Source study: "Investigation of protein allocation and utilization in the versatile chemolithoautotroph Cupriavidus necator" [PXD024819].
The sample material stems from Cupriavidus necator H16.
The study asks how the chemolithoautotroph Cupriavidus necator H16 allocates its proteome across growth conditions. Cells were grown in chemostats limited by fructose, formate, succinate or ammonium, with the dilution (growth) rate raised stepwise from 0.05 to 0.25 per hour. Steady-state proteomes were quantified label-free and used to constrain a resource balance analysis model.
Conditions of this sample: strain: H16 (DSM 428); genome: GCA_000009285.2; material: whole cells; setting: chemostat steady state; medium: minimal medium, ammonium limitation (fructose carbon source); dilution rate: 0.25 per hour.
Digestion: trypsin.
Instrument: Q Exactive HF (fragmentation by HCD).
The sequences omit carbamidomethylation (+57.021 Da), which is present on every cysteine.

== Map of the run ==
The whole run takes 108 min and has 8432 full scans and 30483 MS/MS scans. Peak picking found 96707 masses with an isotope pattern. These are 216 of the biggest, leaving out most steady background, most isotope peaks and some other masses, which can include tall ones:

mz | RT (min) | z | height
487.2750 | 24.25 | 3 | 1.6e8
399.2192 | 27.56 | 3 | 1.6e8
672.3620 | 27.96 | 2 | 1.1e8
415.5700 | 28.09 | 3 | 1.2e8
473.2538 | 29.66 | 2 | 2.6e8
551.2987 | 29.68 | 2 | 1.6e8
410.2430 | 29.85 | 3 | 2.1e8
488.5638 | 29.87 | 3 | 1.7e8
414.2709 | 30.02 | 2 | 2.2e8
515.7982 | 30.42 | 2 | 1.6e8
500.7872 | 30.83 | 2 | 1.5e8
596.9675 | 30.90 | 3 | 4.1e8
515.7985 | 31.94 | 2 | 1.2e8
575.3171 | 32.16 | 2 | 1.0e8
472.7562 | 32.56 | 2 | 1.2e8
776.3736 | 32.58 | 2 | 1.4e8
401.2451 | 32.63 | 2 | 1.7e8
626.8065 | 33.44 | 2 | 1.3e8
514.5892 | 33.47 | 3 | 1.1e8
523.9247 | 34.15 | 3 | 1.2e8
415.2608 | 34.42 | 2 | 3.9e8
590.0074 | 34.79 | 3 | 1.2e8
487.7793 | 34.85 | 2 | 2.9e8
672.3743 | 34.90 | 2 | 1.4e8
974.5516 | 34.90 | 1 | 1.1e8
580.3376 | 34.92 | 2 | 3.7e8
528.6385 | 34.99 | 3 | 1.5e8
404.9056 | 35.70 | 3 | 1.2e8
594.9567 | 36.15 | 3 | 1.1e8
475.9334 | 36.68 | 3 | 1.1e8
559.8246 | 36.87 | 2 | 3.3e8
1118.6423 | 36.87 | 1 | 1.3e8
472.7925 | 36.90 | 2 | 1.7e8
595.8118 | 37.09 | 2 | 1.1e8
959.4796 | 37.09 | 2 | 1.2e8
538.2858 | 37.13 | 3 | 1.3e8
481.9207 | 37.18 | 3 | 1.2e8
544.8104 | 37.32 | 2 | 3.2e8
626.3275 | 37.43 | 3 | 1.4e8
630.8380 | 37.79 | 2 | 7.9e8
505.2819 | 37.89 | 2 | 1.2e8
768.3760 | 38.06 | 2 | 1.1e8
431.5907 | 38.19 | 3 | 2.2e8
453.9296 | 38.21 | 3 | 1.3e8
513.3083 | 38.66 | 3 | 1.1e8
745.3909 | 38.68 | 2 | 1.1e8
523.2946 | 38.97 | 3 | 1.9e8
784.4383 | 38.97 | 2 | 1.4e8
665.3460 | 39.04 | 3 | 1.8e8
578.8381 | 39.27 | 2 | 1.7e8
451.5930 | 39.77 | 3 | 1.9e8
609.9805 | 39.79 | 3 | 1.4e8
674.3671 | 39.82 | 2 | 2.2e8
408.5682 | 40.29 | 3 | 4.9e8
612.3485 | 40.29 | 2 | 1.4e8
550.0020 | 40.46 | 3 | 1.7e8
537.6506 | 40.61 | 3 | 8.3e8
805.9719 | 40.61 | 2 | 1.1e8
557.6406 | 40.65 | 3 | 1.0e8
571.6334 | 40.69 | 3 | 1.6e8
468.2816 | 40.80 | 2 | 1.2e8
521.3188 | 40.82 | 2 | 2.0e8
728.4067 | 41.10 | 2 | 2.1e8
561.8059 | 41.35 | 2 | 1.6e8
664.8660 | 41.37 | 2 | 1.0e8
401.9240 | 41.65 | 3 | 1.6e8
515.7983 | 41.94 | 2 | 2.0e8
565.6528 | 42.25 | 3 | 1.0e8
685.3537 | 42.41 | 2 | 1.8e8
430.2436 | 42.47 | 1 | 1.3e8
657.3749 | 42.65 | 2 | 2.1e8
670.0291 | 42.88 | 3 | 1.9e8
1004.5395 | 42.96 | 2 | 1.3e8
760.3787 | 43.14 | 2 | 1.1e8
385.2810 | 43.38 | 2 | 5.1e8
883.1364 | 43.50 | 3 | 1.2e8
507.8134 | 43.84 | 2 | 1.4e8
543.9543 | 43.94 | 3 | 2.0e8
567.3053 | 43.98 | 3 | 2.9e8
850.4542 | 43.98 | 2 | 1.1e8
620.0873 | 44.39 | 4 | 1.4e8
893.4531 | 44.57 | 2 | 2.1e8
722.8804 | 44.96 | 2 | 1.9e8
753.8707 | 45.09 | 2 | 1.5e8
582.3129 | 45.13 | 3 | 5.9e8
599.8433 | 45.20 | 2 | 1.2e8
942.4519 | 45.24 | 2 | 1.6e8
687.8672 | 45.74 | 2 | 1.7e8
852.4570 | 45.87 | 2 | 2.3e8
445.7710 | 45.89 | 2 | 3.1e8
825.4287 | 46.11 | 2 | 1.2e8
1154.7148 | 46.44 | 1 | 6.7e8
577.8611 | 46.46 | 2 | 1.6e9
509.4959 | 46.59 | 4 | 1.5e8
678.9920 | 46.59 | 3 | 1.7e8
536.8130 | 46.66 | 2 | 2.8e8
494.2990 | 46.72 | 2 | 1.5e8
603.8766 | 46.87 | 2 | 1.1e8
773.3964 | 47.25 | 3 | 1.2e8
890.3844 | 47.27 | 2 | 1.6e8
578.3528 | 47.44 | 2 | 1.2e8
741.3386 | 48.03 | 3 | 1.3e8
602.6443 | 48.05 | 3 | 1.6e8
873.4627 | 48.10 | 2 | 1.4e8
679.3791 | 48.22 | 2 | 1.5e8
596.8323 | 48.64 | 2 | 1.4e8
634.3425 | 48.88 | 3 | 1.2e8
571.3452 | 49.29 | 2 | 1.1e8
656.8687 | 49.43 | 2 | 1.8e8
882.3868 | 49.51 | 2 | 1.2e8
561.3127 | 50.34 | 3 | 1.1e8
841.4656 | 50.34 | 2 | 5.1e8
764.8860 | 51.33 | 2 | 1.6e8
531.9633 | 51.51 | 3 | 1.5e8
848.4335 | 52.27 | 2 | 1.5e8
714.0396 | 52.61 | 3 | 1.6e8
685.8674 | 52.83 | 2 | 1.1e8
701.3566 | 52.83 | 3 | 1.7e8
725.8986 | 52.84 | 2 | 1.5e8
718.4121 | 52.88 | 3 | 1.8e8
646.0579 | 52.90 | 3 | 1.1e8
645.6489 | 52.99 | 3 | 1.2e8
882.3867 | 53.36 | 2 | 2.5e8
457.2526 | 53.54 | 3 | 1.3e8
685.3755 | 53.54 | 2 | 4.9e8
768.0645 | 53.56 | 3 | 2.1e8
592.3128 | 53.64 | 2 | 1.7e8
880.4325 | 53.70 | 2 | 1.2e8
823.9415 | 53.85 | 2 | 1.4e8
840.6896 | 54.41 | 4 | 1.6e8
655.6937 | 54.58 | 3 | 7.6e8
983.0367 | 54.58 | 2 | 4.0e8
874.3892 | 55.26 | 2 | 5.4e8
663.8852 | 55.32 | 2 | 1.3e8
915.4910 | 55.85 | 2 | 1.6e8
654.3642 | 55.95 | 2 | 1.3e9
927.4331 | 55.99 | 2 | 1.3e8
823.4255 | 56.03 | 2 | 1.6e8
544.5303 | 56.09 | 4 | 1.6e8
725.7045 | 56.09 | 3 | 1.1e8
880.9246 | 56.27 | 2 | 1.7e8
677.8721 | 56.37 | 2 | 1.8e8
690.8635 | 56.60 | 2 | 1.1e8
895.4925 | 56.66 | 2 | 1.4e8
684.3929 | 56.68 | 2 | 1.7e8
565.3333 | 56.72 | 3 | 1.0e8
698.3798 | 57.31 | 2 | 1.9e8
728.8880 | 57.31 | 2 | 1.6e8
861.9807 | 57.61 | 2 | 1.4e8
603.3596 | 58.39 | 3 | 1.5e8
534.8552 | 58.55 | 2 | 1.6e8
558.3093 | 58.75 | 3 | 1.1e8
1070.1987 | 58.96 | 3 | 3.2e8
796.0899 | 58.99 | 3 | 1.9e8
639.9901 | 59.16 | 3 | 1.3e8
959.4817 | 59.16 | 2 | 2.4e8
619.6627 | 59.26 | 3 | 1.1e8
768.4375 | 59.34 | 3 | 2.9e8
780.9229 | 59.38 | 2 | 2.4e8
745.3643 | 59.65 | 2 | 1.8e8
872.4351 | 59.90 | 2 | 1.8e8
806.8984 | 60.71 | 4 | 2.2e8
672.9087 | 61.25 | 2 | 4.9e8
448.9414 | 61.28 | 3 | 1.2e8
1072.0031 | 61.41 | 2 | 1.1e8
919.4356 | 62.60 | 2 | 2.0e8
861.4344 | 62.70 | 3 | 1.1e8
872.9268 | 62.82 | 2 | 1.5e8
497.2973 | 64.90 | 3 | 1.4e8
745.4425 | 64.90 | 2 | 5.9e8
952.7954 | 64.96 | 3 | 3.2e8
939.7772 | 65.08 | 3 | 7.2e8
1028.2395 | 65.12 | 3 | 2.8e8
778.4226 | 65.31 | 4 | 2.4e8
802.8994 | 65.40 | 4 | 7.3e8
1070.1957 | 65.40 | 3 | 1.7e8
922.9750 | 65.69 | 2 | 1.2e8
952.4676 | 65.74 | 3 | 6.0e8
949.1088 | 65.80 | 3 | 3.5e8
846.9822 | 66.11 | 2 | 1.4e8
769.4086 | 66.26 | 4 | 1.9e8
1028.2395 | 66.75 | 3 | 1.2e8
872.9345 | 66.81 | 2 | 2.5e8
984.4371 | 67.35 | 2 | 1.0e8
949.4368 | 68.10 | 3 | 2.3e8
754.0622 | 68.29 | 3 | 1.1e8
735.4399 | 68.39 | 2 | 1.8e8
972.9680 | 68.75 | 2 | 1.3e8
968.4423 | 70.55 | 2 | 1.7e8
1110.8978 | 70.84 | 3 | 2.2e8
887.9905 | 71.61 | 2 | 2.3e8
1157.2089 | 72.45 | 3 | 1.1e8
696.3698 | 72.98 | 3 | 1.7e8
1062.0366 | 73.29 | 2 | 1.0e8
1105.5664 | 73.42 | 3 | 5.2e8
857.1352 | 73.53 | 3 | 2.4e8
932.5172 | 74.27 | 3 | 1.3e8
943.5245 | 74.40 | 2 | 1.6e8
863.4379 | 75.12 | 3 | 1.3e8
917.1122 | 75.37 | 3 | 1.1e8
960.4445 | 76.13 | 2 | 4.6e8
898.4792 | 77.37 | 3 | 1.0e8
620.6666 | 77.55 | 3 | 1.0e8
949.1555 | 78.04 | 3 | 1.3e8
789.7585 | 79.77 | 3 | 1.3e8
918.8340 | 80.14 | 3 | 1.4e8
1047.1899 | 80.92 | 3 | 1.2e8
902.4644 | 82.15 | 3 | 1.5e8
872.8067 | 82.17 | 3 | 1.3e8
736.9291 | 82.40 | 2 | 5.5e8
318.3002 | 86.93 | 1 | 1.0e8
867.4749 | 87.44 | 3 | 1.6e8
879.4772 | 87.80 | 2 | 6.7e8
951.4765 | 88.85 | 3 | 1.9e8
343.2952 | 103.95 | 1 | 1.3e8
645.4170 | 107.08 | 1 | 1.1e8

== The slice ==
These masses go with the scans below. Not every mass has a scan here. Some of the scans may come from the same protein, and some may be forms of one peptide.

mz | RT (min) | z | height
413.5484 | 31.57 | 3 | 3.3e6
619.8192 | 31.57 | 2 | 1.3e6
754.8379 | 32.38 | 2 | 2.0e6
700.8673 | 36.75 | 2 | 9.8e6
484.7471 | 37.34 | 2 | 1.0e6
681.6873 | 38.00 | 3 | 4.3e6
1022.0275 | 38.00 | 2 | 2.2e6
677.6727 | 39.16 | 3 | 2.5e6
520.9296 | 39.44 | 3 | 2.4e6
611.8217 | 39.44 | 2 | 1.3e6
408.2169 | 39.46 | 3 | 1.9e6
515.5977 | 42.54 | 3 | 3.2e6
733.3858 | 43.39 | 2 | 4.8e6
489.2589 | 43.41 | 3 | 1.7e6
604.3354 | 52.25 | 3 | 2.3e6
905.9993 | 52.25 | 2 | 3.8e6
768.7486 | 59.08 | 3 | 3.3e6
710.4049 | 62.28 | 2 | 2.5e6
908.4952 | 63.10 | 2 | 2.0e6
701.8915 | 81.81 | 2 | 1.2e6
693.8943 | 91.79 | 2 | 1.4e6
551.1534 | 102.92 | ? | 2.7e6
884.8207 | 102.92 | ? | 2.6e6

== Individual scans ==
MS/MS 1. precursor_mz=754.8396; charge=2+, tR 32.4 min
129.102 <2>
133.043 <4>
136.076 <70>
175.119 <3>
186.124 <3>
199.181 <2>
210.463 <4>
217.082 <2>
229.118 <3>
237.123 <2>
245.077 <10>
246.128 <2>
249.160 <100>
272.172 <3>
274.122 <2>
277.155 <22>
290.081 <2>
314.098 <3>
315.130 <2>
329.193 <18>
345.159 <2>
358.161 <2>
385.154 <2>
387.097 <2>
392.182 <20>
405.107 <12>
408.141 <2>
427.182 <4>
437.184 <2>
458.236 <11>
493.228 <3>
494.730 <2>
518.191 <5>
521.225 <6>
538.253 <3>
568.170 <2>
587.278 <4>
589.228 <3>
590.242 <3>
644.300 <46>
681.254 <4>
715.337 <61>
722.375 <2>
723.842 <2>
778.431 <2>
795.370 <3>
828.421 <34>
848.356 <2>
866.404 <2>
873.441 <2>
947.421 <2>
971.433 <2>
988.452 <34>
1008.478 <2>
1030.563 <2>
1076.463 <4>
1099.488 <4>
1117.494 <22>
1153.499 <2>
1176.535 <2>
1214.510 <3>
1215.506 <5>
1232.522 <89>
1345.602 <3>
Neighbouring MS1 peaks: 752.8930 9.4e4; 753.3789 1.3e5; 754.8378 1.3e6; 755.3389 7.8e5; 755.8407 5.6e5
Potential peptides:
1. YIDECLAGEEGPR: 99%
From: Fructose-1,6-bisphosphatase class 1 1 (fbp1, Q0KCY0)
Fragment matches: 175.119 [y1]; 272.172 [y2]; 329.193 [y3]; 458.236 [y4]; 587.278 [y5]; 644.300 [y6]; 715.337 [y7]; 828.421 [y8]; 988.452 [y9]; 494.730 [y9++]; 1117.494 [y10]; 1232.522 [y11]; 1345.602 [y12]; 277.155 [b2]; 392.182 [b3]; 521.225 [b4]; 681.254 [b5]; 971.433 [y9-NH3]; 1099.488 [y10-H2O]; 1214.510 [y11-H2O]; 1215.506 [y11-NH3]; 249.160 [a2]; 493.228 [a4]; 217.082 [DE-CO internal]; 229.118 [ID internal]; 245.077 [DE internal]; 246.128 [CL-CO internal]; 274.122 [CL internal]; 290.081 [EC internal]; 345.159 [CLA internal]; 358.161 [IDE internal]; 387.097 [DEC-H2O internal]; 405.107 [DEC internal]; 518.191 [IDEC internal]; 133.043 [immonium C(cam)]; 136.076 [immonium Y]

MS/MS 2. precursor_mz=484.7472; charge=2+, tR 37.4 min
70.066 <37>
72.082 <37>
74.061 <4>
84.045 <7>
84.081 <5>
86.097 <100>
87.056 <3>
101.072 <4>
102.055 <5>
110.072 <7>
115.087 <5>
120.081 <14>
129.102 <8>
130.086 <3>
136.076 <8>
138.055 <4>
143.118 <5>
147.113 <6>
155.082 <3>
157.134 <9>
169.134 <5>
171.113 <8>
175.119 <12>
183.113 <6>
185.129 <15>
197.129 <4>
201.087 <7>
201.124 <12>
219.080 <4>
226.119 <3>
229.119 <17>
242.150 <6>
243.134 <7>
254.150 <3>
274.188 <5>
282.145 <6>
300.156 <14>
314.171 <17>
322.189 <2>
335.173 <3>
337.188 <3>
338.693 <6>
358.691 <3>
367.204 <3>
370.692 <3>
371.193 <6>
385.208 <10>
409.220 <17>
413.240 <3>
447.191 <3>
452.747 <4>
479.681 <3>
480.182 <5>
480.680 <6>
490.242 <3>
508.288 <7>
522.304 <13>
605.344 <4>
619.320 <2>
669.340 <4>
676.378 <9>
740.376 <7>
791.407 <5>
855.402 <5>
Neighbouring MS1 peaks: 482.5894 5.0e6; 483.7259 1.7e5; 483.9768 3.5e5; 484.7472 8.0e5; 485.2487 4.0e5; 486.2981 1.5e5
Potential peptides:
1. LDAM(ox)ISFR: 99%
From: ATP-dependent Clp protease ATP-binding subunit ClpA (clpA, Q0K794)
Fragment matches: 175.119 [y1]; 322.189 [y2]; 409.220 [y3]; 522.304 [y4]; 669.340 [y5]; 335.173 [y5++]; 740.376 [y6]; 370.692 [y6++]; 855.402 [y7]; 229.119 [b2]; 300.156 [b3]; 447.191 [b4]; 605.344 [y5-CH4SO]; 676.378 [y6-CH4SO]; 338.693 [y6-CH4SO++]; 791.407 [y7-CH4SO]; 282.145 [b3-H2O]; 201.124 [a2]; 452.747 [precursor-CH4SO++]; 219.080 [AM(ox) internal]; 86.097 [immonium L/I]; 120.081 [immonium F]

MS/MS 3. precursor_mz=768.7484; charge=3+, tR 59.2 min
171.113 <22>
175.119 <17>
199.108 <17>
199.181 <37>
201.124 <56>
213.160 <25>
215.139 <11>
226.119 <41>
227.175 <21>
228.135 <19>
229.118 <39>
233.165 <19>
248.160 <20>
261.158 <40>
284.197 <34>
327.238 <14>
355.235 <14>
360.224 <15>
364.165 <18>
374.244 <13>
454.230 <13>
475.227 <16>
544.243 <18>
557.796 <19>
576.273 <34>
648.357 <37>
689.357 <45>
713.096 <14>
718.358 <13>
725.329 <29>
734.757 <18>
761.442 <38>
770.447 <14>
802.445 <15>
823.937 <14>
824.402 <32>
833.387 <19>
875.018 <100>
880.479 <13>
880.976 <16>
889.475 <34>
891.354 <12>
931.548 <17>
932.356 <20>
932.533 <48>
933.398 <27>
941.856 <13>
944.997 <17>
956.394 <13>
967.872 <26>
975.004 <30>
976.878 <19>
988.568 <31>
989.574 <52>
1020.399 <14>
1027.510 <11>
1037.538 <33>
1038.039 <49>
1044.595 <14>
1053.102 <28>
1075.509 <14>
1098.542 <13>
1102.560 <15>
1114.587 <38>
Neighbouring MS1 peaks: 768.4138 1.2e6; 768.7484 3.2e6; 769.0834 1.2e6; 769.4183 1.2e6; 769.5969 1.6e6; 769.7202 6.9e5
Potential peptides:
1. LIGAPPGYVGFDQGGLLTEAVTK with an M+1 precursor: 90%
From: ATP-dependent Clp protease ATP-binding subunit ClpA (clpA, Q0K794)
Fragment matches: 248.160 [y2]; 648.357 [y6]; 761.442 [y7]; 931.548 [y9]; 988.568 [y10]; 975.004 [y19++]; 227.175 [b2]; 284.197 [b3]; 355.235 [b4]; 201.124 [y4-NH3++]; 199.181 [a2]; 327.238 [a4]; 226.119 [GAP internal]; 228.135 [GGL internal]; 989.574 [y10 13C]
Probably mixed in: FLIVSNLATETPQSIITGNER (3+), giving 175.119 [y1]; 261.158 [b2]; 374.244 [b3]; 475.227 [y4]; 576.273 [y5]; 689.357 [y6]; 802.445 [y7]; 889.475 [y8]; 1114.587 [y10]

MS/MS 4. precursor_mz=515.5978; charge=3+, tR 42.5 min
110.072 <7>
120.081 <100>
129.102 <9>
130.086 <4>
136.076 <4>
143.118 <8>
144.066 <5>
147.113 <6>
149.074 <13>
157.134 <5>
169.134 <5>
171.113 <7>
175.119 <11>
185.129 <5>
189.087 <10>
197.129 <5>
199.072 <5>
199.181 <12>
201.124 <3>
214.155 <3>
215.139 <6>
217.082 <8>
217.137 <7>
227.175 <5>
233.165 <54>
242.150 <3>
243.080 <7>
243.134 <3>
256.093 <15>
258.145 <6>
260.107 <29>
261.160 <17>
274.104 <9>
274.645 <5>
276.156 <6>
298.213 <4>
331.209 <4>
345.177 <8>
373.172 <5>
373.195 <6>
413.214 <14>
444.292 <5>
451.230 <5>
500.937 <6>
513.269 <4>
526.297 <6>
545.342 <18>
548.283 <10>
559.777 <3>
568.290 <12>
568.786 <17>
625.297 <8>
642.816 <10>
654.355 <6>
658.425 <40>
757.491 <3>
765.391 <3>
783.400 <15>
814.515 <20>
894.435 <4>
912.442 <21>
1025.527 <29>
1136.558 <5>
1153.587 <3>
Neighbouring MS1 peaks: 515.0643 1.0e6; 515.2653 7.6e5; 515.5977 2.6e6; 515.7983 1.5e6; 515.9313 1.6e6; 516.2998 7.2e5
Potential peptides:
1. FLMQLEEQLHEK: 99%
From: ATP-dependent Clp protease ATP-binding subunit ClpA (clpA, Q0K794)
Fragment matches: 147.113 [y1]; 276.156 [y2]; 413.214 [y3]; 526.297 [y4]; 654.355 [y5]; 783.400 [y6]; 912.442 [y7]; 1025.527 [y8]; 513.269 [y8++]; 1153.587 [y9]; 642.816 [y10++]; 261.160 [b2]; 129.102 [y1-H2O]; 130.086 [y1-NH3]; 258.145 [y2-H2O]; 765.391 [y6-H2O]; 894.435 [y7-H2O]; 1136.558 [y9-NH3]; 568.290 [y9-H2O++]; 568.786 [y9-NH3++]; 233.165 [a2]; 214.155 [QL-CO internal]; 215.139 [LE-CO internal]; 242.150 [QL internal]; 243.134 [LE internal]; 260.107 [MQ internal]; 110.072 [immonium H]; 120.081 [immonium F]
Probably mixed in: DTGVITLGVR (2+), giving 175.119 [y1]; 217.082 [b2]; 274.104 [b3]; 331.209 [y3]; 373.172 [b4]; 444.292 [y4]; 545.342 [y5]; 658.425 [y6]; 757.491 [y7]; 814.515 [y8]

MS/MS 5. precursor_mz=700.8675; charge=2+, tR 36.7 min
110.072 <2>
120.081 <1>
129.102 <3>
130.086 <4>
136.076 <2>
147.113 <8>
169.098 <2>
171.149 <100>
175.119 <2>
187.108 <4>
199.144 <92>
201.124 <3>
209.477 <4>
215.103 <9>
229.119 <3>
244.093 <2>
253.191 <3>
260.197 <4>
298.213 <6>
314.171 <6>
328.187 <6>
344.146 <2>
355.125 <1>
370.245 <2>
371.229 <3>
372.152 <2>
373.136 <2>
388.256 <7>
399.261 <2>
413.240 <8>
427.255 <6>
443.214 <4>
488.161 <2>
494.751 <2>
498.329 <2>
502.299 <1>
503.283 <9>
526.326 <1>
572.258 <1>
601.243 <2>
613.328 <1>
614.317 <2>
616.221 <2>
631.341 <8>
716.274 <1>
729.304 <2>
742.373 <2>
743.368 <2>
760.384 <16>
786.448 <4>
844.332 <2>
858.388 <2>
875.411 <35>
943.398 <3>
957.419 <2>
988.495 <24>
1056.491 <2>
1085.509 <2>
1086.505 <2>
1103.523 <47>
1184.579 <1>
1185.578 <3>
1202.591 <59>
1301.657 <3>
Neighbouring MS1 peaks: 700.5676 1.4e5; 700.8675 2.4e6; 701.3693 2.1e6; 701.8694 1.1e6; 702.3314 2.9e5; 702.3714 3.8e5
Potential peptides:
1. VVVDLDEQDQIK: 99%
From: ATP-dependent Clp protease ATP-binding subunit ClpA (clpA, Q0K794)
Fragment matches: 147.113 [y1]; 260.197 [y2]; 388.256 [y3]; 503.283 [y4]; 631.341 [y5]; 760.384 [y6]; 875.411 [y7]; 988.495 [y8]; 494.751 [y8++]; 1103.523 [y9]; 1202.591 [y10]; 1301.657 [y11]; 199.144 [b2]; 298.213 [b3]; 413.240 [b4]; 526.326 [b5]; 129.102 [y1-H2O]; 130.086 [y1-NH3]; 370.245 [y3-H2O]; 371.229 [y3-NH3]; 613.328 [y5-H2O]; 614.317 [y5-NH3]; 742.373 [y6-H2O]; 858.388 [y7-NH3]; 1085.509 [y9-H2O]; 1086.505 [y9-NH3]; 1184.579 [y10-H2O]; 171.149 [a2]; 498.329 [a5]; 187.108 [VD-CO internal]; 201.124 [DL-CO internal]; 215.103 [VD internal]; 229.119 [DL internal]; 244.093 [QD internal]; 314.171 [VVD internal]; 328.187 [VDL internal]; 344.146 [DLD internal]; 355.125 [DEQ-H2O internal]; 372.152 [QDQ internal]; 373.136 [DEQ internal]; 427.255 [VVDL internal]; 443.214 [VDLD internal]; 488.161 [DEQD internal]

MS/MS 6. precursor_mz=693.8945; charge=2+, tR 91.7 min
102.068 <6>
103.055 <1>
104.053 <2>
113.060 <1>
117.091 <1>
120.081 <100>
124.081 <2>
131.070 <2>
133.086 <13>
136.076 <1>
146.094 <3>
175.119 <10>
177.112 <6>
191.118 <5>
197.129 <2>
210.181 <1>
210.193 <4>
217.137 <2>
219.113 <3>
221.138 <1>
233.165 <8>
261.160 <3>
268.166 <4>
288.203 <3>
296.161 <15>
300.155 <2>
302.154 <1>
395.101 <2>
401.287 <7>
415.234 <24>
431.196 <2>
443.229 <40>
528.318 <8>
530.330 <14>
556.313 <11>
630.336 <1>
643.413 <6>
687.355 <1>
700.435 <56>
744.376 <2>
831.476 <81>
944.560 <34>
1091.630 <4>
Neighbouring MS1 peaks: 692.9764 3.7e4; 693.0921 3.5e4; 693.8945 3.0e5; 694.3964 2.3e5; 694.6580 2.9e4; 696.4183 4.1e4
Potential peptides:
1. (pyro)-QLAFIMGIELLR: 99%
From: ATP-dependent Clp protease ATP-binding subunit ClpA (clpA, Q0K794)
Fragment matches: 175.119 [y1]; 288.203 [y2]; 401.287 [y3]; 530.330 [y4]; 643.413 [y5]; 700.435 [y6]; 831.476 [y7]; 944.560 [y8]; 1091.630 [y9]; 296.161 [b3]; 443.229 [b4]; 556.313 [b5]; 687.355 [b6]; 744.376 [b7]; 197.129 [a2]; 268.166 [a3]; 415.234 [a4]; 528.318 [a5]; 191.118 [AF-CO internal]; 219.113 [AF internal]; 233.165 [FI-CO internal]; 261.160 [FI internal]; 300.155 [GIE internal]; 302.154 [IMG internal]; 431.196 [MGIE internal]; 104.053 [immonium M]; 120.081 [immonium F]

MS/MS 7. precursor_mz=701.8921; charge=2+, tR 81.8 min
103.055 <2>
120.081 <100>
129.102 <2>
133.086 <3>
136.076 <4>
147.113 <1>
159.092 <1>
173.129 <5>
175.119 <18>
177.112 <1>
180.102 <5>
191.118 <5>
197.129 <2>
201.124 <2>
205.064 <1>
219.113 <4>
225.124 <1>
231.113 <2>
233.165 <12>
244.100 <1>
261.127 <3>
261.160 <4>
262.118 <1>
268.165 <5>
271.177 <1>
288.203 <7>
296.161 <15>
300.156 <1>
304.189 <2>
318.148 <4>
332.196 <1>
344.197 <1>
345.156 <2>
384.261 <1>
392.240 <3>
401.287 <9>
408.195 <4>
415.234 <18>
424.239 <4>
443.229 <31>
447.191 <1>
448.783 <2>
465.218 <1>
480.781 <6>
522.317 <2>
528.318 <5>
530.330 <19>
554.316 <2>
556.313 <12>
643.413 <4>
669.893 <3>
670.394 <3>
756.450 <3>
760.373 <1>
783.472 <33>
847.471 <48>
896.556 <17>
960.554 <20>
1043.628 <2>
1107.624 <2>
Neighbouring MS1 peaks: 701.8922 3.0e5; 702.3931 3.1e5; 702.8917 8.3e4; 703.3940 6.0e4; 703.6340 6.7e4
Relative to scan 6, this peptide measures about 16.00 Da heavier. The peaks in common include scan 6's b3, b4, b5, y1, y2, y3, y4 and y5. Shifted by that mass: that scan's b7 to 760.373, y7 to 847.471, y8 to 960.554, y9 to 1107.624.
Potential peptides:
1. (pyro)-QLAFIM(ox)GIELLR: 99%
From: ATP-dependent Clp protease ATP-binding subunit ClpA (clpA, Q0K794)
Fragment matches: 175.119 [y1]; 288.203 [y2]; 401.287 [y3]; 530.330 [y4]; 643.413 [y5]; 847.471 [y7]; 424.239 [y7++]; 960.554 [y8]; 480.781 [y8++]; 1107.624 [y9]; 554.316 [y9++]; 225.124 [b2]; 296.161 [b3]; 443.229 [b4]; 556.313 [b5]; 760.373 [b7]; 271.177 [y2-NH3]; 384.261 [y3-NH3]; 783.472 [y7-CH4SO]; 392.240 [y7-CH4SO++]; 415.234 [y7-H2O++]; 896.556 [y8-CH4SO]; 448.783 [y8-CH4SO++]; 1043.628 [y9-CH4SO]; 522.317 [y9-CH4SO++]; 197.129 [a2]; 268.165 [a3]; 528.318 [a5]; 669.893 [precursor-CH4SO++]; 191.118 [AF-CO internal]; 205.064 [M(ox)G internal]; 219.113 [AF internal]; 233.165 [FI-CO internal]; 261.127 [IM(ox) internal]; 261.160 [FI internal]; 300.156 [GIE internal]; 318.148 [IM(ox)G internal]; 332.196 [LAF internal]; 408.195 [FIM(ox) internal]; 447.191 [M(ox)GIE internal]; 465.218 [FIM(ox)G internal]; 120.081 [immonium F]; 670.394 [precursor-CH4SO++ 13C]

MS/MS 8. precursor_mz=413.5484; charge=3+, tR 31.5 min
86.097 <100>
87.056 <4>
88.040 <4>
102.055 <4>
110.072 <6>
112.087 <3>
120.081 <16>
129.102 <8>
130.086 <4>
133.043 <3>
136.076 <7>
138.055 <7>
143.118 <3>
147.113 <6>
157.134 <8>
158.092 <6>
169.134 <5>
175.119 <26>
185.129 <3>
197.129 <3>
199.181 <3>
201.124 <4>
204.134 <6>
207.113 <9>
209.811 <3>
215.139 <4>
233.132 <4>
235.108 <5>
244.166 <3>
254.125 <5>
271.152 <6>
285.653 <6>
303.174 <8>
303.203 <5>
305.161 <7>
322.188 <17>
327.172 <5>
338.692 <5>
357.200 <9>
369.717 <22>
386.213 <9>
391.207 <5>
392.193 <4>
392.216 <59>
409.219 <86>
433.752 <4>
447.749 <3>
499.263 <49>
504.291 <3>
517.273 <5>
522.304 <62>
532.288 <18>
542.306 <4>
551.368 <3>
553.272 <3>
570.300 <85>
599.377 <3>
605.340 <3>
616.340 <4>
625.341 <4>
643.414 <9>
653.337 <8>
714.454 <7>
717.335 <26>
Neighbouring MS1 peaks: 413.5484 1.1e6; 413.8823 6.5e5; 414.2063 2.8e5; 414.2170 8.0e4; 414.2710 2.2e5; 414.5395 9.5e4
Relative to scan 2, this peptide measures about 270.14 Da heavier. Shared peaks include scan 2's y1, y2, y3 and y4. Moved by the same mass: that scan's b2 to 499.263 (b4 here), b3 to 570.300 (b5 here), b4 to 717.335 (b6 here).
Potential peptides:
1. NRLDAM(ox)ISFR: 99%
From: ATP-dependent Clp protease ATP-binding subunit ClpA (clpA, Q0K794)
Fragment matches: 175.119 [y1]; 322.188 [y2]; 409.219 [y3]; 522.304 [y4]; 271.152 [b2]; 499.263 [b4]; 570.300 [b5]; 285.653 [b5++]; 717.335 [b6]; 158.092 [y1-NH3]; 305.161 [y2-NH3]; 391.207 [y3-H2O]; 392.193 [y3-NH3]; 504.291 [y4-H2O]; 605.340 [y5-CH4SO]; 254.125 [b2-NH3]; 553.272 [b5-NH3]; 653.337 [b6-CH4SO]; 87.056 [a1]; 542.306 [a5]; 392.216 [precursor-CH4SO+++]; 201.124 [IS internal]; 207.113 [SF-CO internal]; 235.108 [SF internal]; 86.097 [immonium L/I]; 88.040 [immonium D]; 112.087 [immonium R-NH3]; 120.081 [immonium F]

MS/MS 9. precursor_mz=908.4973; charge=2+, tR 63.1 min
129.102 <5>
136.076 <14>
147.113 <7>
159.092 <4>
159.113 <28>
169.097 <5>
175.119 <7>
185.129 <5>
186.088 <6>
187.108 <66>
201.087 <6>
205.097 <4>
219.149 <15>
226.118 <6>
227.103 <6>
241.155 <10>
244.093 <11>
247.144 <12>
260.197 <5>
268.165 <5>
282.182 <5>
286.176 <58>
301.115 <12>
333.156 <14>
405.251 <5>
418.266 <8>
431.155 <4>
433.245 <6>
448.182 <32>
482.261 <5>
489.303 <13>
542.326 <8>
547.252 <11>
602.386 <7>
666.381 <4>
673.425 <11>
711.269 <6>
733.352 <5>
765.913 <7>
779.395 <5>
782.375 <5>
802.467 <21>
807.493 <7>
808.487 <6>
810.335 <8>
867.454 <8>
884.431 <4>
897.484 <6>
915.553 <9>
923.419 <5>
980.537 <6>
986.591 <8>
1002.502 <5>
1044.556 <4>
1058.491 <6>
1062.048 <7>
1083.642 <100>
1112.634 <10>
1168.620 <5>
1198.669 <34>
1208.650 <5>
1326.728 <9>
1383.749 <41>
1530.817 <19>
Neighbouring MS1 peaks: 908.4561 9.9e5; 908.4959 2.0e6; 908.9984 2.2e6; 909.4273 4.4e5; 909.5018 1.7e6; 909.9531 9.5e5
Potential peptides:
1. SVVFGQDPAIEALASAIK: 99%
From: ATP-dependent Clp protease ATP-binding subunit ClpA (clpA, Q0K794)
Fragment matches: 147.113 [y1]; 260.197 [y2]; 418.266 [y4]; 489.303 [y5]; 602.386 [y6]; 673.425 [y7]; 802.467 [y8]; 915.553 [y9]; 986.591 [y10]; 1083.642 [y11]; 542.326 [y11++]; 1198.669 [y12]; 1326.728 [y13]; 1383.749 [y14]; 1530.817 [y15]; 765.913 [y15++]; 187.108 [b2]; 286.176 [b3]; 433.245 [b4]; 733.352 [b7]; 129.102 [y1-H2O]; 169.097 [b2-H2O]; 268.165 [b3-H2O]; 159.113 [a2]; 405.251 [a4]; 185.129 [AI internal]; 186.088 [GQ internal]; 201.087 [EA internal]; 205.097 [FG internal]; 219.149 [VF-CO internal]; 244.093 [QD internal]; 247.144 [VF internal]; 282.182 [PAI internal]; 301.115 [GQD internal]; 333.156 [FGQ internal]; 448.182 [FGQD internal]; 482.261 [PAIEA internal]

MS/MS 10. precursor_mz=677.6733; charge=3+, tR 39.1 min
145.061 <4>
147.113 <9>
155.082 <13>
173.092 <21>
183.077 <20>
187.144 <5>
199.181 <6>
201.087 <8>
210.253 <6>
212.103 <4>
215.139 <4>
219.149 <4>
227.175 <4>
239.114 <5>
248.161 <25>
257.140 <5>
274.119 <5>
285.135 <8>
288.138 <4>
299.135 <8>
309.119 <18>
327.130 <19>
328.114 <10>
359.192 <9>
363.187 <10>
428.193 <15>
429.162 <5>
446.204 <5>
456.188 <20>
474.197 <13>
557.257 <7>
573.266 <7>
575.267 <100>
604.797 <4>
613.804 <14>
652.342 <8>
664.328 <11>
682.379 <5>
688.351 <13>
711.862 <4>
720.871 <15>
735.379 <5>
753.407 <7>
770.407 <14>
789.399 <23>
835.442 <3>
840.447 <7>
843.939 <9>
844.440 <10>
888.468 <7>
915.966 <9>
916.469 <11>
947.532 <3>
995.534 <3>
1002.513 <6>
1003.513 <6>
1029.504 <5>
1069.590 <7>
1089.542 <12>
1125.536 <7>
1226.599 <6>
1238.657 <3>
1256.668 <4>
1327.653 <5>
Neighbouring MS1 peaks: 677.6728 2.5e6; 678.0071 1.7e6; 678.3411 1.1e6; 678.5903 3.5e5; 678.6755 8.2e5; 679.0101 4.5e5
Potential peptides:
1. EAGSFVLTHSNVTIPDDTK: 99%
From: Fructose-1,6-bisphosphatase class 1 1 (fbp1, Q0KCY0)
Fragment matches: 147.113 [y1]; 248.161 [y2]; 363.187 [y3]; 575.267 [y5]; 288.138 [y5++]; 688.351 [y6]; 789.399 [y7]; 888.468 [y8]; 1002.513 [y9]; 1089.542 [y10]; 1226.599 [y11]; 613.804 [y11++]; 1327.653 [y12]; 664.328 [y12++]; 720.871 [y13++]; 770.407 [y14++]; 843.939 [y15++]; 915.966 [y17++]; 201.087 [b2]; 1029.504 [b10]; 557.257 [y5-H2O]; 604.797 [y11-H2O++]; 711.862 [y13-H2O++]; 183.077 [b2-H2O]; 327.130 [b4-H2O]; 474.197 [b5-H2O]; 573.266 [b6-H2O]; 1125.536 [b11-H2O]; 173.092 [a2]; 145.061 [GS internal]; 187.144 [LT-CO internal]; 215.139 [LT internal]; 239.114 [TH internal]; 328.114 [PDD internal]; 429.162 [PDDT internal]; 844.440 [y15++ 13C]; 916.469 [y17++ 13C]; 1003.513 [y9 13C]

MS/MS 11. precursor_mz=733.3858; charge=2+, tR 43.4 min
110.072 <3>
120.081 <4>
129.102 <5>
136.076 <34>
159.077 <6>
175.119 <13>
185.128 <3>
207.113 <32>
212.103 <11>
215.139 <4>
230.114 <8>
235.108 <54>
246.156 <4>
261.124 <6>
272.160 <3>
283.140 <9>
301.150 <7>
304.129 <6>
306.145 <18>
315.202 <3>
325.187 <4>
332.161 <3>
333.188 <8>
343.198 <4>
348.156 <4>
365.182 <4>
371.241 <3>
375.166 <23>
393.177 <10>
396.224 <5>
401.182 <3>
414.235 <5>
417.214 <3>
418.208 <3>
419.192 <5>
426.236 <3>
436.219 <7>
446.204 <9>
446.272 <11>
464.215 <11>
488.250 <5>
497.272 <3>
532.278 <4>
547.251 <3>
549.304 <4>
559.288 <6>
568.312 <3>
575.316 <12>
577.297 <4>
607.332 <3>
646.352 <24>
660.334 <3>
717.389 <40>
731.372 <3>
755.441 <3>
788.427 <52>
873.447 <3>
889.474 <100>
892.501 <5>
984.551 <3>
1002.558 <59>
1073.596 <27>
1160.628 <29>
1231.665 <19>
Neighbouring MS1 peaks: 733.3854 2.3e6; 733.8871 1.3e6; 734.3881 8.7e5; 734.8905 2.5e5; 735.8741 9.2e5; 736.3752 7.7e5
Potential peptides:
1. YAASALTAAAELSAR: 99%
From: ATP-dependent Clp protease ATP-binding subunit ClpA (clpA, Q0K794)
Fragment matches: 175.119 [y1]; 246.156 [y2]; 333.188 [y3]; 446.272 [y4]; 575.316 [y5]; 646.352 [y6]; 717.389 [y7]; 788.427 [y8]; 889.474 [y9]; 1002.558 [y10]; 1073.596 [y11]; 1160.628 [y12]; 1231.665 [y13]; 235.108 [b2]; 306.145 [b3]; 393.177 [b4]; 464.215 [b5]; 577.297 [b6]; 984.551 [y10-H2O]; 607.332 [y13-H2O++]; 375.166 [b4-H2O]; 446.204 [b5-H2O]; 559.288 [b6-H2O]; 660.334 [b7-H2O]; 731.372 [b8-H2O]; 873.447 [b10-H2O]; 207.113 [a2]; 365.182 [a4]; 436.219 [a5]; 549.304 [a6]; 159.077 [AS internal]; 185.128 [AL internal]; 212.103 [AAS-H2O internal]; 215.139 [LT internal]; 230.114 [AAS internal]; 272.160 [SAL internal]; 301.150 [AASA internal]; 343.198 [ASAL internal]; 136.076 [immonium Y]

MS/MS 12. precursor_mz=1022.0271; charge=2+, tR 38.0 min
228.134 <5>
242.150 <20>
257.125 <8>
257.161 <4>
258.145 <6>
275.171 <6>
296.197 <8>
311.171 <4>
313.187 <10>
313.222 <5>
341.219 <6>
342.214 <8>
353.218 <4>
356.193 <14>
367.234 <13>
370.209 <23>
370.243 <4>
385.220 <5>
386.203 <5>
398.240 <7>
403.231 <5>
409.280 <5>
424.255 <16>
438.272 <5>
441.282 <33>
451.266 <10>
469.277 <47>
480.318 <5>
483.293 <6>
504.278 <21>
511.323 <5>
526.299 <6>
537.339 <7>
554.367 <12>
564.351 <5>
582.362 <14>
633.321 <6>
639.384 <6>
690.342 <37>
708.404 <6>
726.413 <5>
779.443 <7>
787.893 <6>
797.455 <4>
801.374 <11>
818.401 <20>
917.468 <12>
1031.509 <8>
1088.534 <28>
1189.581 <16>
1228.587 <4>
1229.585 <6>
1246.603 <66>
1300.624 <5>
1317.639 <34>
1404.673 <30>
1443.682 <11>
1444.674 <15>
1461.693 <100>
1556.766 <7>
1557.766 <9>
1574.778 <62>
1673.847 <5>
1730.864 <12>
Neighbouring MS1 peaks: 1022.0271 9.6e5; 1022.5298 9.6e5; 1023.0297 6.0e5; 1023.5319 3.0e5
Potential peptides:
1. GALAGVLGSAGTGNVQGETQQK: 99%
From: Fructose-1,6-bisphosphatase class 1 1 (fbp1, Q0KCY0)
Fragment matches: 275.171 [y2]; 403.231 [y3]; 504.278 [y4]; 633.321 [y5]; 690.342 [y6]; 818.401 [y7]; 917.468 [y8]; 1031.509 [y9]; 1088.534 [y10]; 1189.581 [y11]; 1246.603 [y12]; 1317.639 [y13]; 1404.673 [y14]; 1461.693 [y15]; 1574.778 [y16]; 787.893 [y16++]; 1673.847 [y17]; 1730.864 [y18]; 242.150 [b3]; 313.187 [b4]; 370.209 [b5]; 469.277 [b6]; 582.362 [b7]; 639.384 [b8]; 726.413 [b9]; 797.455 [b10]; 257.161 [y2-H2O]; 258.145 [y2-NH3]; 385.220 [y3-H2O]; 386.203 [y3-NH3]; 801.374 [y7-NH3]; 1228.587 [y12-H2O]; 1229.585 [y12-NH3]; 1300.624 [y13-NH3]; 1443.682 [y15-H2O]; 1444.674 [y15-NH3]; 1556.766 [y16-H2O]; 451.266 [b6-H2O]; 564.351 [b7-H2O]; 708.404 [b9-H2O]; 779.443 [b10-H2O]; 342.214 [a5]; 441.282 [a6]; 554.367 [a7]; 228.134 [VQ internal]; 257.125 [QQ internal]; 341.219 [LAGV internal]; 1557.766 [y16-H2O 13C]

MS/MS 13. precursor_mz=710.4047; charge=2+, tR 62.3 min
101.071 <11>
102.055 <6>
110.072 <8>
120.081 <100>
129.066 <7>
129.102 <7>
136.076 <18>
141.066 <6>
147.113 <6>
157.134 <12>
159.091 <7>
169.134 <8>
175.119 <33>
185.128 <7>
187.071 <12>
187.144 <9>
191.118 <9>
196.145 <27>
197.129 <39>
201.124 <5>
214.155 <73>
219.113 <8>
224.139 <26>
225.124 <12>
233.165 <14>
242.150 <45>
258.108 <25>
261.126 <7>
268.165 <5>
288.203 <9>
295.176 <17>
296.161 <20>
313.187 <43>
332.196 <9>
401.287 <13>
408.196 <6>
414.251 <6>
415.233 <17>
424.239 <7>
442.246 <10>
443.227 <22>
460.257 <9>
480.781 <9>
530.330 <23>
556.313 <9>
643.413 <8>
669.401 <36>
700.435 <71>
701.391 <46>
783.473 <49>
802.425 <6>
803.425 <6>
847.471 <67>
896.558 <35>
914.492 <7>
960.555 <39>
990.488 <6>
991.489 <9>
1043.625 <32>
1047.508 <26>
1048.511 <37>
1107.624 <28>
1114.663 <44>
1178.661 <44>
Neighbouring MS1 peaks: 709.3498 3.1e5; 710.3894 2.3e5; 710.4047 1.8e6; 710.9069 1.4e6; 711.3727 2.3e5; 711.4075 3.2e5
Relative to scan 7, this peptide measures about 17.03 Da heavier. Shared peaks include scan 7's y3, y4, y5, y7, y7++, y8, y8++ and y9. Moved by the same mass: scan 7's b2 to 242.150, b3 to 313.187, b4 to 460.257.
Potential peptides:
1. QLAFIM(ox)GIELLR: 99%
From: ATP-dependent Clp protease ATP-binding subunit ClpA (clpA, Q0K794)
Fragment matches: 175.119 [y1]; 288.203 [y2]; 401.287 [y3]; 530.330 [y4]; 643.413 [y5]; 700.435 [y6]; 847.471 [y7]; 424.239 [y7++]; 960.555 [y8]; 480.781 [y8++]; 1107.624 [y9]; 1178.661 [y10]; 242.150 [b2]; 313.187 [b3]; 460.257 [b4]; 783.473 [y7-CH4SO]; 415.233 [y7-H2O++]; 896.558 [y8-CH4SO]; 1043.625 [y9-CH4SO]; 1114.663 [y10-CH4SO]; 224.139 [b2-H2O]; 225.124 [b2-NH3]; 295.176 [b3-H2O]; 296.161 [b3-NH3]; 442.246 [b4-H2O]; 443.227 [b4-NH3]; 556.313 [b5-NH3]; 101.071 [a1]; 214.155 [a2]; 157.134 [LA-CO internal]; 185.128 [LA internal]; 191.118 [AF-CO internal]; 219.113 [AF internal]; 261.126 [IM(ox) internal]; 332.196 [LAF internal]; 408.196 [FIM(ox) internal]; 102.055 [immonium E]; 120.081 [immonium F]

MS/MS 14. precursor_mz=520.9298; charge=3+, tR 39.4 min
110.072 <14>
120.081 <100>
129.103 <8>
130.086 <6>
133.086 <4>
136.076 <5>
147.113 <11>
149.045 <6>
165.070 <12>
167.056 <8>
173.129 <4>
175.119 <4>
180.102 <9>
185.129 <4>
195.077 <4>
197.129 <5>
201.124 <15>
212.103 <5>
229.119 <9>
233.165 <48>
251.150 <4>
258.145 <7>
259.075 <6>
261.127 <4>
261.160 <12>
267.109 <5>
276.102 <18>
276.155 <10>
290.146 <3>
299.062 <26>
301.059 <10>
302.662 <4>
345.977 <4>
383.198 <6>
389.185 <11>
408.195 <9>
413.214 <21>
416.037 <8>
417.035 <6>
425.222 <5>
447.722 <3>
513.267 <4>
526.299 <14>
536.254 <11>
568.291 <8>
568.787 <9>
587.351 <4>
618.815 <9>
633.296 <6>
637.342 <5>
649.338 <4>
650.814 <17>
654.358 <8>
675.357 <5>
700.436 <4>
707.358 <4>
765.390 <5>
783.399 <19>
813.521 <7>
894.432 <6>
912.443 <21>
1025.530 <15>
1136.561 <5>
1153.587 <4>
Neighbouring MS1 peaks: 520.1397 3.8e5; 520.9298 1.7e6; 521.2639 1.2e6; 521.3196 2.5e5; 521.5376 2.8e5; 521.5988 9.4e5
Relative to scan 4, the neutral mass is about 16.00 Da heavier. The peaks in common include scan 4's y3, y4, y5, y6, y7, y8, y8++ and y9. Moved by the same mass, divided by the ion's charge: that scan's y10++ to 650.814.
Potential peptides:
1. FLM(ox)QLEEQLHEK: 99%
From: ATP-dependent Clp protease ATP-binding subunit ClpA (clpA, Q0K794)
Fragment matches: 147.113 [y1]; 276.155 [y2]; 413.214 [y3]; 526.299 [y4]; 654.358 [y5]; 783.399 [y6]; 912.443 [y7]; 1025.530 [y8]; 513.267 [y8++]; 1153.587 [y9]; 650.814 [y10++]; 707.358 [y11++]; 261.160 [b2]; 408.195 [b3]; 536.254 [b4]; 649.338 [b5]; 129.103 [y1-H2O]; 130.086 [y1-NH3]; 258.145 [y2-H2O]; 765.390 [y6-H2O]; 383.198 [y6-H2O++]; 894.432 [y7-H2O]; 447.722 [y7-H2O++]; 1136.561 [y9-NH3]; 568.291 [y9-H2O++]; 568.787 [y9-NH3++]; 618.815 [y10-CH4SO++]; 675.357 [y11-CH4SO++]; 233.165 [a2]; 251.150 [LH internal]; 261.127 [LM(ox) internal]; 267.109 [HE internal]; 276.102 [M(ox)Q internal]; 389.185 [LM(ox)Q internal]; 110.072 [immonium H]; 120.081 [immonium F]

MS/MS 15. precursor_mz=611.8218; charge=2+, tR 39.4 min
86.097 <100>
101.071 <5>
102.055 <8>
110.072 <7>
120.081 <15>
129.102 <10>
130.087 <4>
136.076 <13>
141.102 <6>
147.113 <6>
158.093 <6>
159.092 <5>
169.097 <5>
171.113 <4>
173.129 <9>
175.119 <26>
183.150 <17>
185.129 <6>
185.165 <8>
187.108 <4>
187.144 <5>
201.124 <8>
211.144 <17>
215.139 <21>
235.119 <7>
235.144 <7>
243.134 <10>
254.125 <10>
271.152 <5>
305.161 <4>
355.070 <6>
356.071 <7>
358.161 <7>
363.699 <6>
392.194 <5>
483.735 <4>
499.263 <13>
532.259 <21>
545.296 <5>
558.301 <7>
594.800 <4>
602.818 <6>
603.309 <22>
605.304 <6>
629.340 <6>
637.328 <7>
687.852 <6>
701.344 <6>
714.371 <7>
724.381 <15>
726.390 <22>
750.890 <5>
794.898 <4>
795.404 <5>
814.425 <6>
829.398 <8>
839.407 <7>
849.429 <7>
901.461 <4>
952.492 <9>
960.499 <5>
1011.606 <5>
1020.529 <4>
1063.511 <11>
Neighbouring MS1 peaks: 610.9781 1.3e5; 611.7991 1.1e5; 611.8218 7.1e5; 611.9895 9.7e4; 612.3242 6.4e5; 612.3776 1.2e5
Relative to scan 8, the neutral mass is about 15.99 Da lighter. The peaks in common include scan 8's b2, b4 and y1. Moved by the same mass: scan 8's b6 to 701.344.
Potential peptides:
1. NRLDAMISFR: 99%
From: ATP-dependent Clp protease ATP-binding subunit ClpA (clpA, Q0K794)
Fragment matches: 175.119 [y1]; 724.381 [y6]; 839.407 [y7]; 952.492 [y8]; 271.152 [b2]; 499.263 [b4]; 701.344 [b6]; 814.425 [b7]; 901.461 [b8]; 158.093 [y1-NH3]; 305.161 [y2-NH3]; 392.194 [y3-NH3]; 254.125 [b2-NH3]; 602.818 [precursor-H2O++]; 603.309 [precursor-NH3++]; 173.129 [IS-CO internal]; 201.124 [IS internal]; 86.097 [immonium L/I]; 120.081 [immonium F]

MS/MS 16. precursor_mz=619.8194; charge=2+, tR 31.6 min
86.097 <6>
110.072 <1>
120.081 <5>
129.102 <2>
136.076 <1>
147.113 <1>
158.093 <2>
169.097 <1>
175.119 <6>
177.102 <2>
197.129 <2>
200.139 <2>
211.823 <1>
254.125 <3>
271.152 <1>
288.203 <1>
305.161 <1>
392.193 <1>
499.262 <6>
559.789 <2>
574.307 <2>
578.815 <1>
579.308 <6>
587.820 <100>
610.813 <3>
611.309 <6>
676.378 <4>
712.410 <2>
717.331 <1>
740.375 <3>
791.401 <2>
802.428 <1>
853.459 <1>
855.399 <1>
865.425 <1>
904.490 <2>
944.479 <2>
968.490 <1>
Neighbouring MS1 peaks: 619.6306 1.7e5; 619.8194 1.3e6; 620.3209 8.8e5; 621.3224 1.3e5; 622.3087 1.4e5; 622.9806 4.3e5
Same neutral mass as scan 8, in a different charge state and at about the same time. Recurring here: scan 8's b2, b4, b6 and y1.
Potential peptides:
1. NRLDAM(ox)ISFR: 99%
From: ATP-dependent Clp protease ATP-binding subunit ClpA (clpA, Q0K794)
Fragment matches: 175.119 [y1]; 740.375 [y6]; 855.399 [y7]; 968.490 [y8]; 271.152 [b2]; 499.262 [b4]; 717.331 [b6]; 158.093 [y1-NH3]; 305.161 [y2-NH3]; 392.193 [y3-NH3]; 676.378 [y6-CH4SO]; 791.401 [y7-CH4SO]; 904.490 [y8-CH4SO]; 254.125 [b2-NH3]; 853.459 [b8-CH4SO]; 587.820 [precursor-CH4SO++]; 610.813 [precursor-H2O++]; 611.309 [precursor-NH3++]; 86.097 [immonium L/I]; 120.081 [immonium F]

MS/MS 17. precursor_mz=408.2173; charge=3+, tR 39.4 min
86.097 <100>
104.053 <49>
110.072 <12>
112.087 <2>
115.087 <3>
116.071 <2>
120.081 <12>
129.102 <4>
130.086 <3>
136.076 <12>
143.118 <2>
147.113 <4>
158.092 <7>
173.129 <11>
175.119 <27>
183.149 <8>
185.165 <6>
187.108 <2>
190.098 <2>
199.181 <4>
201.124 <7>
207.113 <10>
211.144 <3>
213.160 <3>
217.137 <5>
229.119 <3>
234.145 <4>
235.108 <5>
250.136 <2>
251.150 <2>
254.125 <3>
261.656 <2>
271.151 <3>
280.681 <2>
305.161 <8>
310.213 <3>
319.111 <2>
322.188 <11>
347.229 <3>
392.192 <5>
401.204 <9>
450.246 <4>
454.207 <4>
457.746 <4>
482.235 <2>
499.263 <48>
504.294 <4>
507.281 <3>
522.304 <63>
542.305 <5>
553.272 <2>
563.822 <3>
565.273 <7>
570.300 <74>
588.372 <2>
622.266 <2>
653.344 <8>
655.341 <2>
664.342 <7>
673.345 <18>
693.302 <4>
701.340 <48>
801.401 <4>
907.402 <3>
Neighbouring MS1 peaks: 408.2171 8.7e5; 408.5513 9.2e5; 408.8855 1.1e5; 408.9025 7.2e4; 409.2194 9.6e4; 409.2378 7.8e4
The same neutral mass as scan 15, at another charge and at about the same time. Shared peaks include that scan's b2, b4, b6 and y1.
Potential peptides:
1. NRLDAMISFR: 99%
From: ATP-dependent Clp protease ATP-binding subunit ClpA (clpA, Q0K794)
Fragment matches: 175.119 [y1]; 322.188 [y2]; 522.304 [y4]; 261.656 [y4++]; 653.344 [y5]; 271.151 [b2]; 499.263 [b4]; 250.136 [b4++]; 570.300 [b5]; 701.340 [b6]; 158.092 [y1-NH3]; 305.161 [y2-NH3]; 392.192 [y3-NH3]; 504.294 [y4-H2O]; 254.125 [b2-NH3]; 482.235 [b4-NH3]; 553.272 [b5-NH3]; 542.305 [a5]; 673.345 [a6]; 173.129 [IS-CO internal]; 201.124 [IS internal]; 207.113 [SF-CO internal]; 229.119 [LD internal]; 235.108 [SF internal]; 86.097 [immonium L/I]; 104.053 [immonium M]; 112.087 [immonium R-NH3]; 120.081 [immonium F]

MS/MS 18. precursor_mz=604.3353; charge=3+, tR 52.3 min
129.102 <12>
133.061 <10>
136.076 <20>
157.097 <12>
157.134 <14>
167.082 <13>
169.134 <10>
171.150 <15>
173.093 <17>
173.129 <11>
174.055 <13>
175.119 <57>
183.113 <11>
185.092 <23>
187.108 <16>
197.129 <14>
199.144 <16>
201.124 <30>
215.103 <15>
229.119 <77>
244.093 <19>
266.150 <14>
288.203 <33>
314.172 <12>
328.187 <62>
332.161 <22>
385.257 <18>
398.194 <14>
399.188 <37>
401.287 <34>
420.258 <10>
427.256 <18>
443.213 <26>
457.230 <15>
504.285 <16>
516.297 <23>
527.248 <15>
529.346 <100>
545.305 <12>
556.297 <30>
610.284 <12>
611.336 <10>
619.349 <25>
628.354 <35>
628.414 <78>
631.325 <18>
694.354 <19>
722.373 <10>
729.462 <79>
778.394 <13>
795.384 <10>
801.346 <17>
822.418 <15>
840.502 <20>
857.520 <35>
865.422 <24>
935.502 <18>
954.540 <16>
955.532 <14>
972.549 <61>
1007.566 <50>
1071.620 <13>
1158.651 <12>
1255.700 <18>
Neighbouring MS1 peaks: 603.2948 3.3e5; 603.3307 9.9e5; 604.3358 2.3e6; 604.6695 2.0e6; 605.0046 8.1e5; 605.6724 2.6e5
Potential peptides:
1. IDVVEPSVDQTVQILR: 99%
From: ATP-dependent Clp protease ATP-binding subunit ClpA (clpA, Q0K794)
Fragment matches: 175.119 [y1]; 288.203 [y2]; 401.287 [y3]; 529.346 [y4]; 628.414 [y5]; 729.462 [y6]; 857.520 [y7]; 972.549 [y8]; 1071.620 [y9]; 1158.651 [y10]; 1255.700 [y11]; 628.354 [y11++]; 229.119 [b2]; 328.187 [b3]; 427.256 [b4]; 556.297 [b5]; 840.502 [y7-NH3]; 420.258 [y7-H2O++]; 954.540 [y8-H2O]; 619.349 [y11-H2O++]; 722.373 [b7-H2O]; 201.124 [a2]; 157.097 [PS-CO internal]; 167.082 [PS-H2O internal]; 171.150 [VV-CO internal]; 185.092 [PS internal]; 187.108 [SV internal]; 199.144 [VV internal]; 215.103 [DV internal]; 244.093 [DQ internal]; 314.172 [DVV internal]; 399.188 [PSVD internal]; 443.213 [DVVE internal]; 527.248 [PSVDQ internal]

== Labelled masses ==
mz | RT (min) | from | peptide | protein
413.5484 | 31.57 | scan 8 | NRLDAM(ox)ISFR | clpA
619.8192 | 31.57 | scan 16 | NRLDAM(ox)ISFR | clpA
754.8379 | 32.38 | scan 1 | YIDECLAGEEGPR | fbp1
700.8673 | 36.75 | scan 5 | VVVDLDEQDQIK | clpA
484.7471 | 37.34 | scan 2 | LDAM(ox)ISFR | clpA
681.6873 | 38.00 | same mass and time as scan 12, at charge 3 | GALAGVLGSAGTGNVQGETQQK | fbp1
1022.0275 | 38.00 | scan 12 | GALAGVLGSAGTGNVQGETQQK | fbp1
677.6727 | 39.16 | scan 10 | EAGSFVLTHSNVTIPDDTK | fbp1
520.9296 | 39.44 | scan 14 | FLM(ox)QLEEQLHEK | clpA
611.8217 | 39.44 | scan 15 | NRLDAMISFR | clpA
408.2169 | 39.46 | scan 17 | NRLDAMISFR | clpA
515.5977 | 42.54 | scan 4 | FLMQLEEQLHEK | clpA
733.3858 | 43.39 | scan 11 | YAASALTAAAELSAR | clpA
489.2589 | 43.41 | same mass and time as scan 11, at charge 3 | YAASALTAAAELSAR | clpA
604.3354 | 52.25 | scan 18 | IDVVEPSVDQTVQILR | clpA
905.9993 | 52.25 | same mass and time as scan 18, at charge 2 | IDVVEPSVDQTVQILR | clpA
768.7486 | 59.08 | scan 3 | LIGAPPGYVGFDQGGLLTEAVTK with an M+1 precursor | clpA
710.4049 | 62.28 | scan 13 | QLAFIM(ox)GIELLR | clpA
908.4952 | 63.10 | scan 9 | SVVFGQDPAIEALASAIK | clpA
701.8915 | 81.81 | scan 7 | (pyro)-QLAFIM(ox)GIELLR | clpA
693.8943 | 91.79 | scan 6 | (pyro)-QLAFIMGIELLR | clpA
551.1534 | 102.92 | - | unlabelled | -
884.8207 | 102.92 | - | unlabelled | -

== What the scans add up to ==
- Scans 1, 10 and 12: 3 peptides of Fructose-1,6-bisphosphatase class 1 1 (fbp1, Q0KCY0). These scans cover residues 45-66, 185-203 and 222-234 of its 338 residues.
- Scans 2, 3, 4, 5, 6, 7, 8, 9, 11, 13, 14, 15, 16, 17 and 18: 9 peptides of ATP-dependent Clp protease ATP-binding subunit ClpA (clpA, Q0K794). These scans cover residues 345-360, 374-388, 459-476, 508-519, 534-556, 643-652, 666-677 and 732-743 of its 764 residues.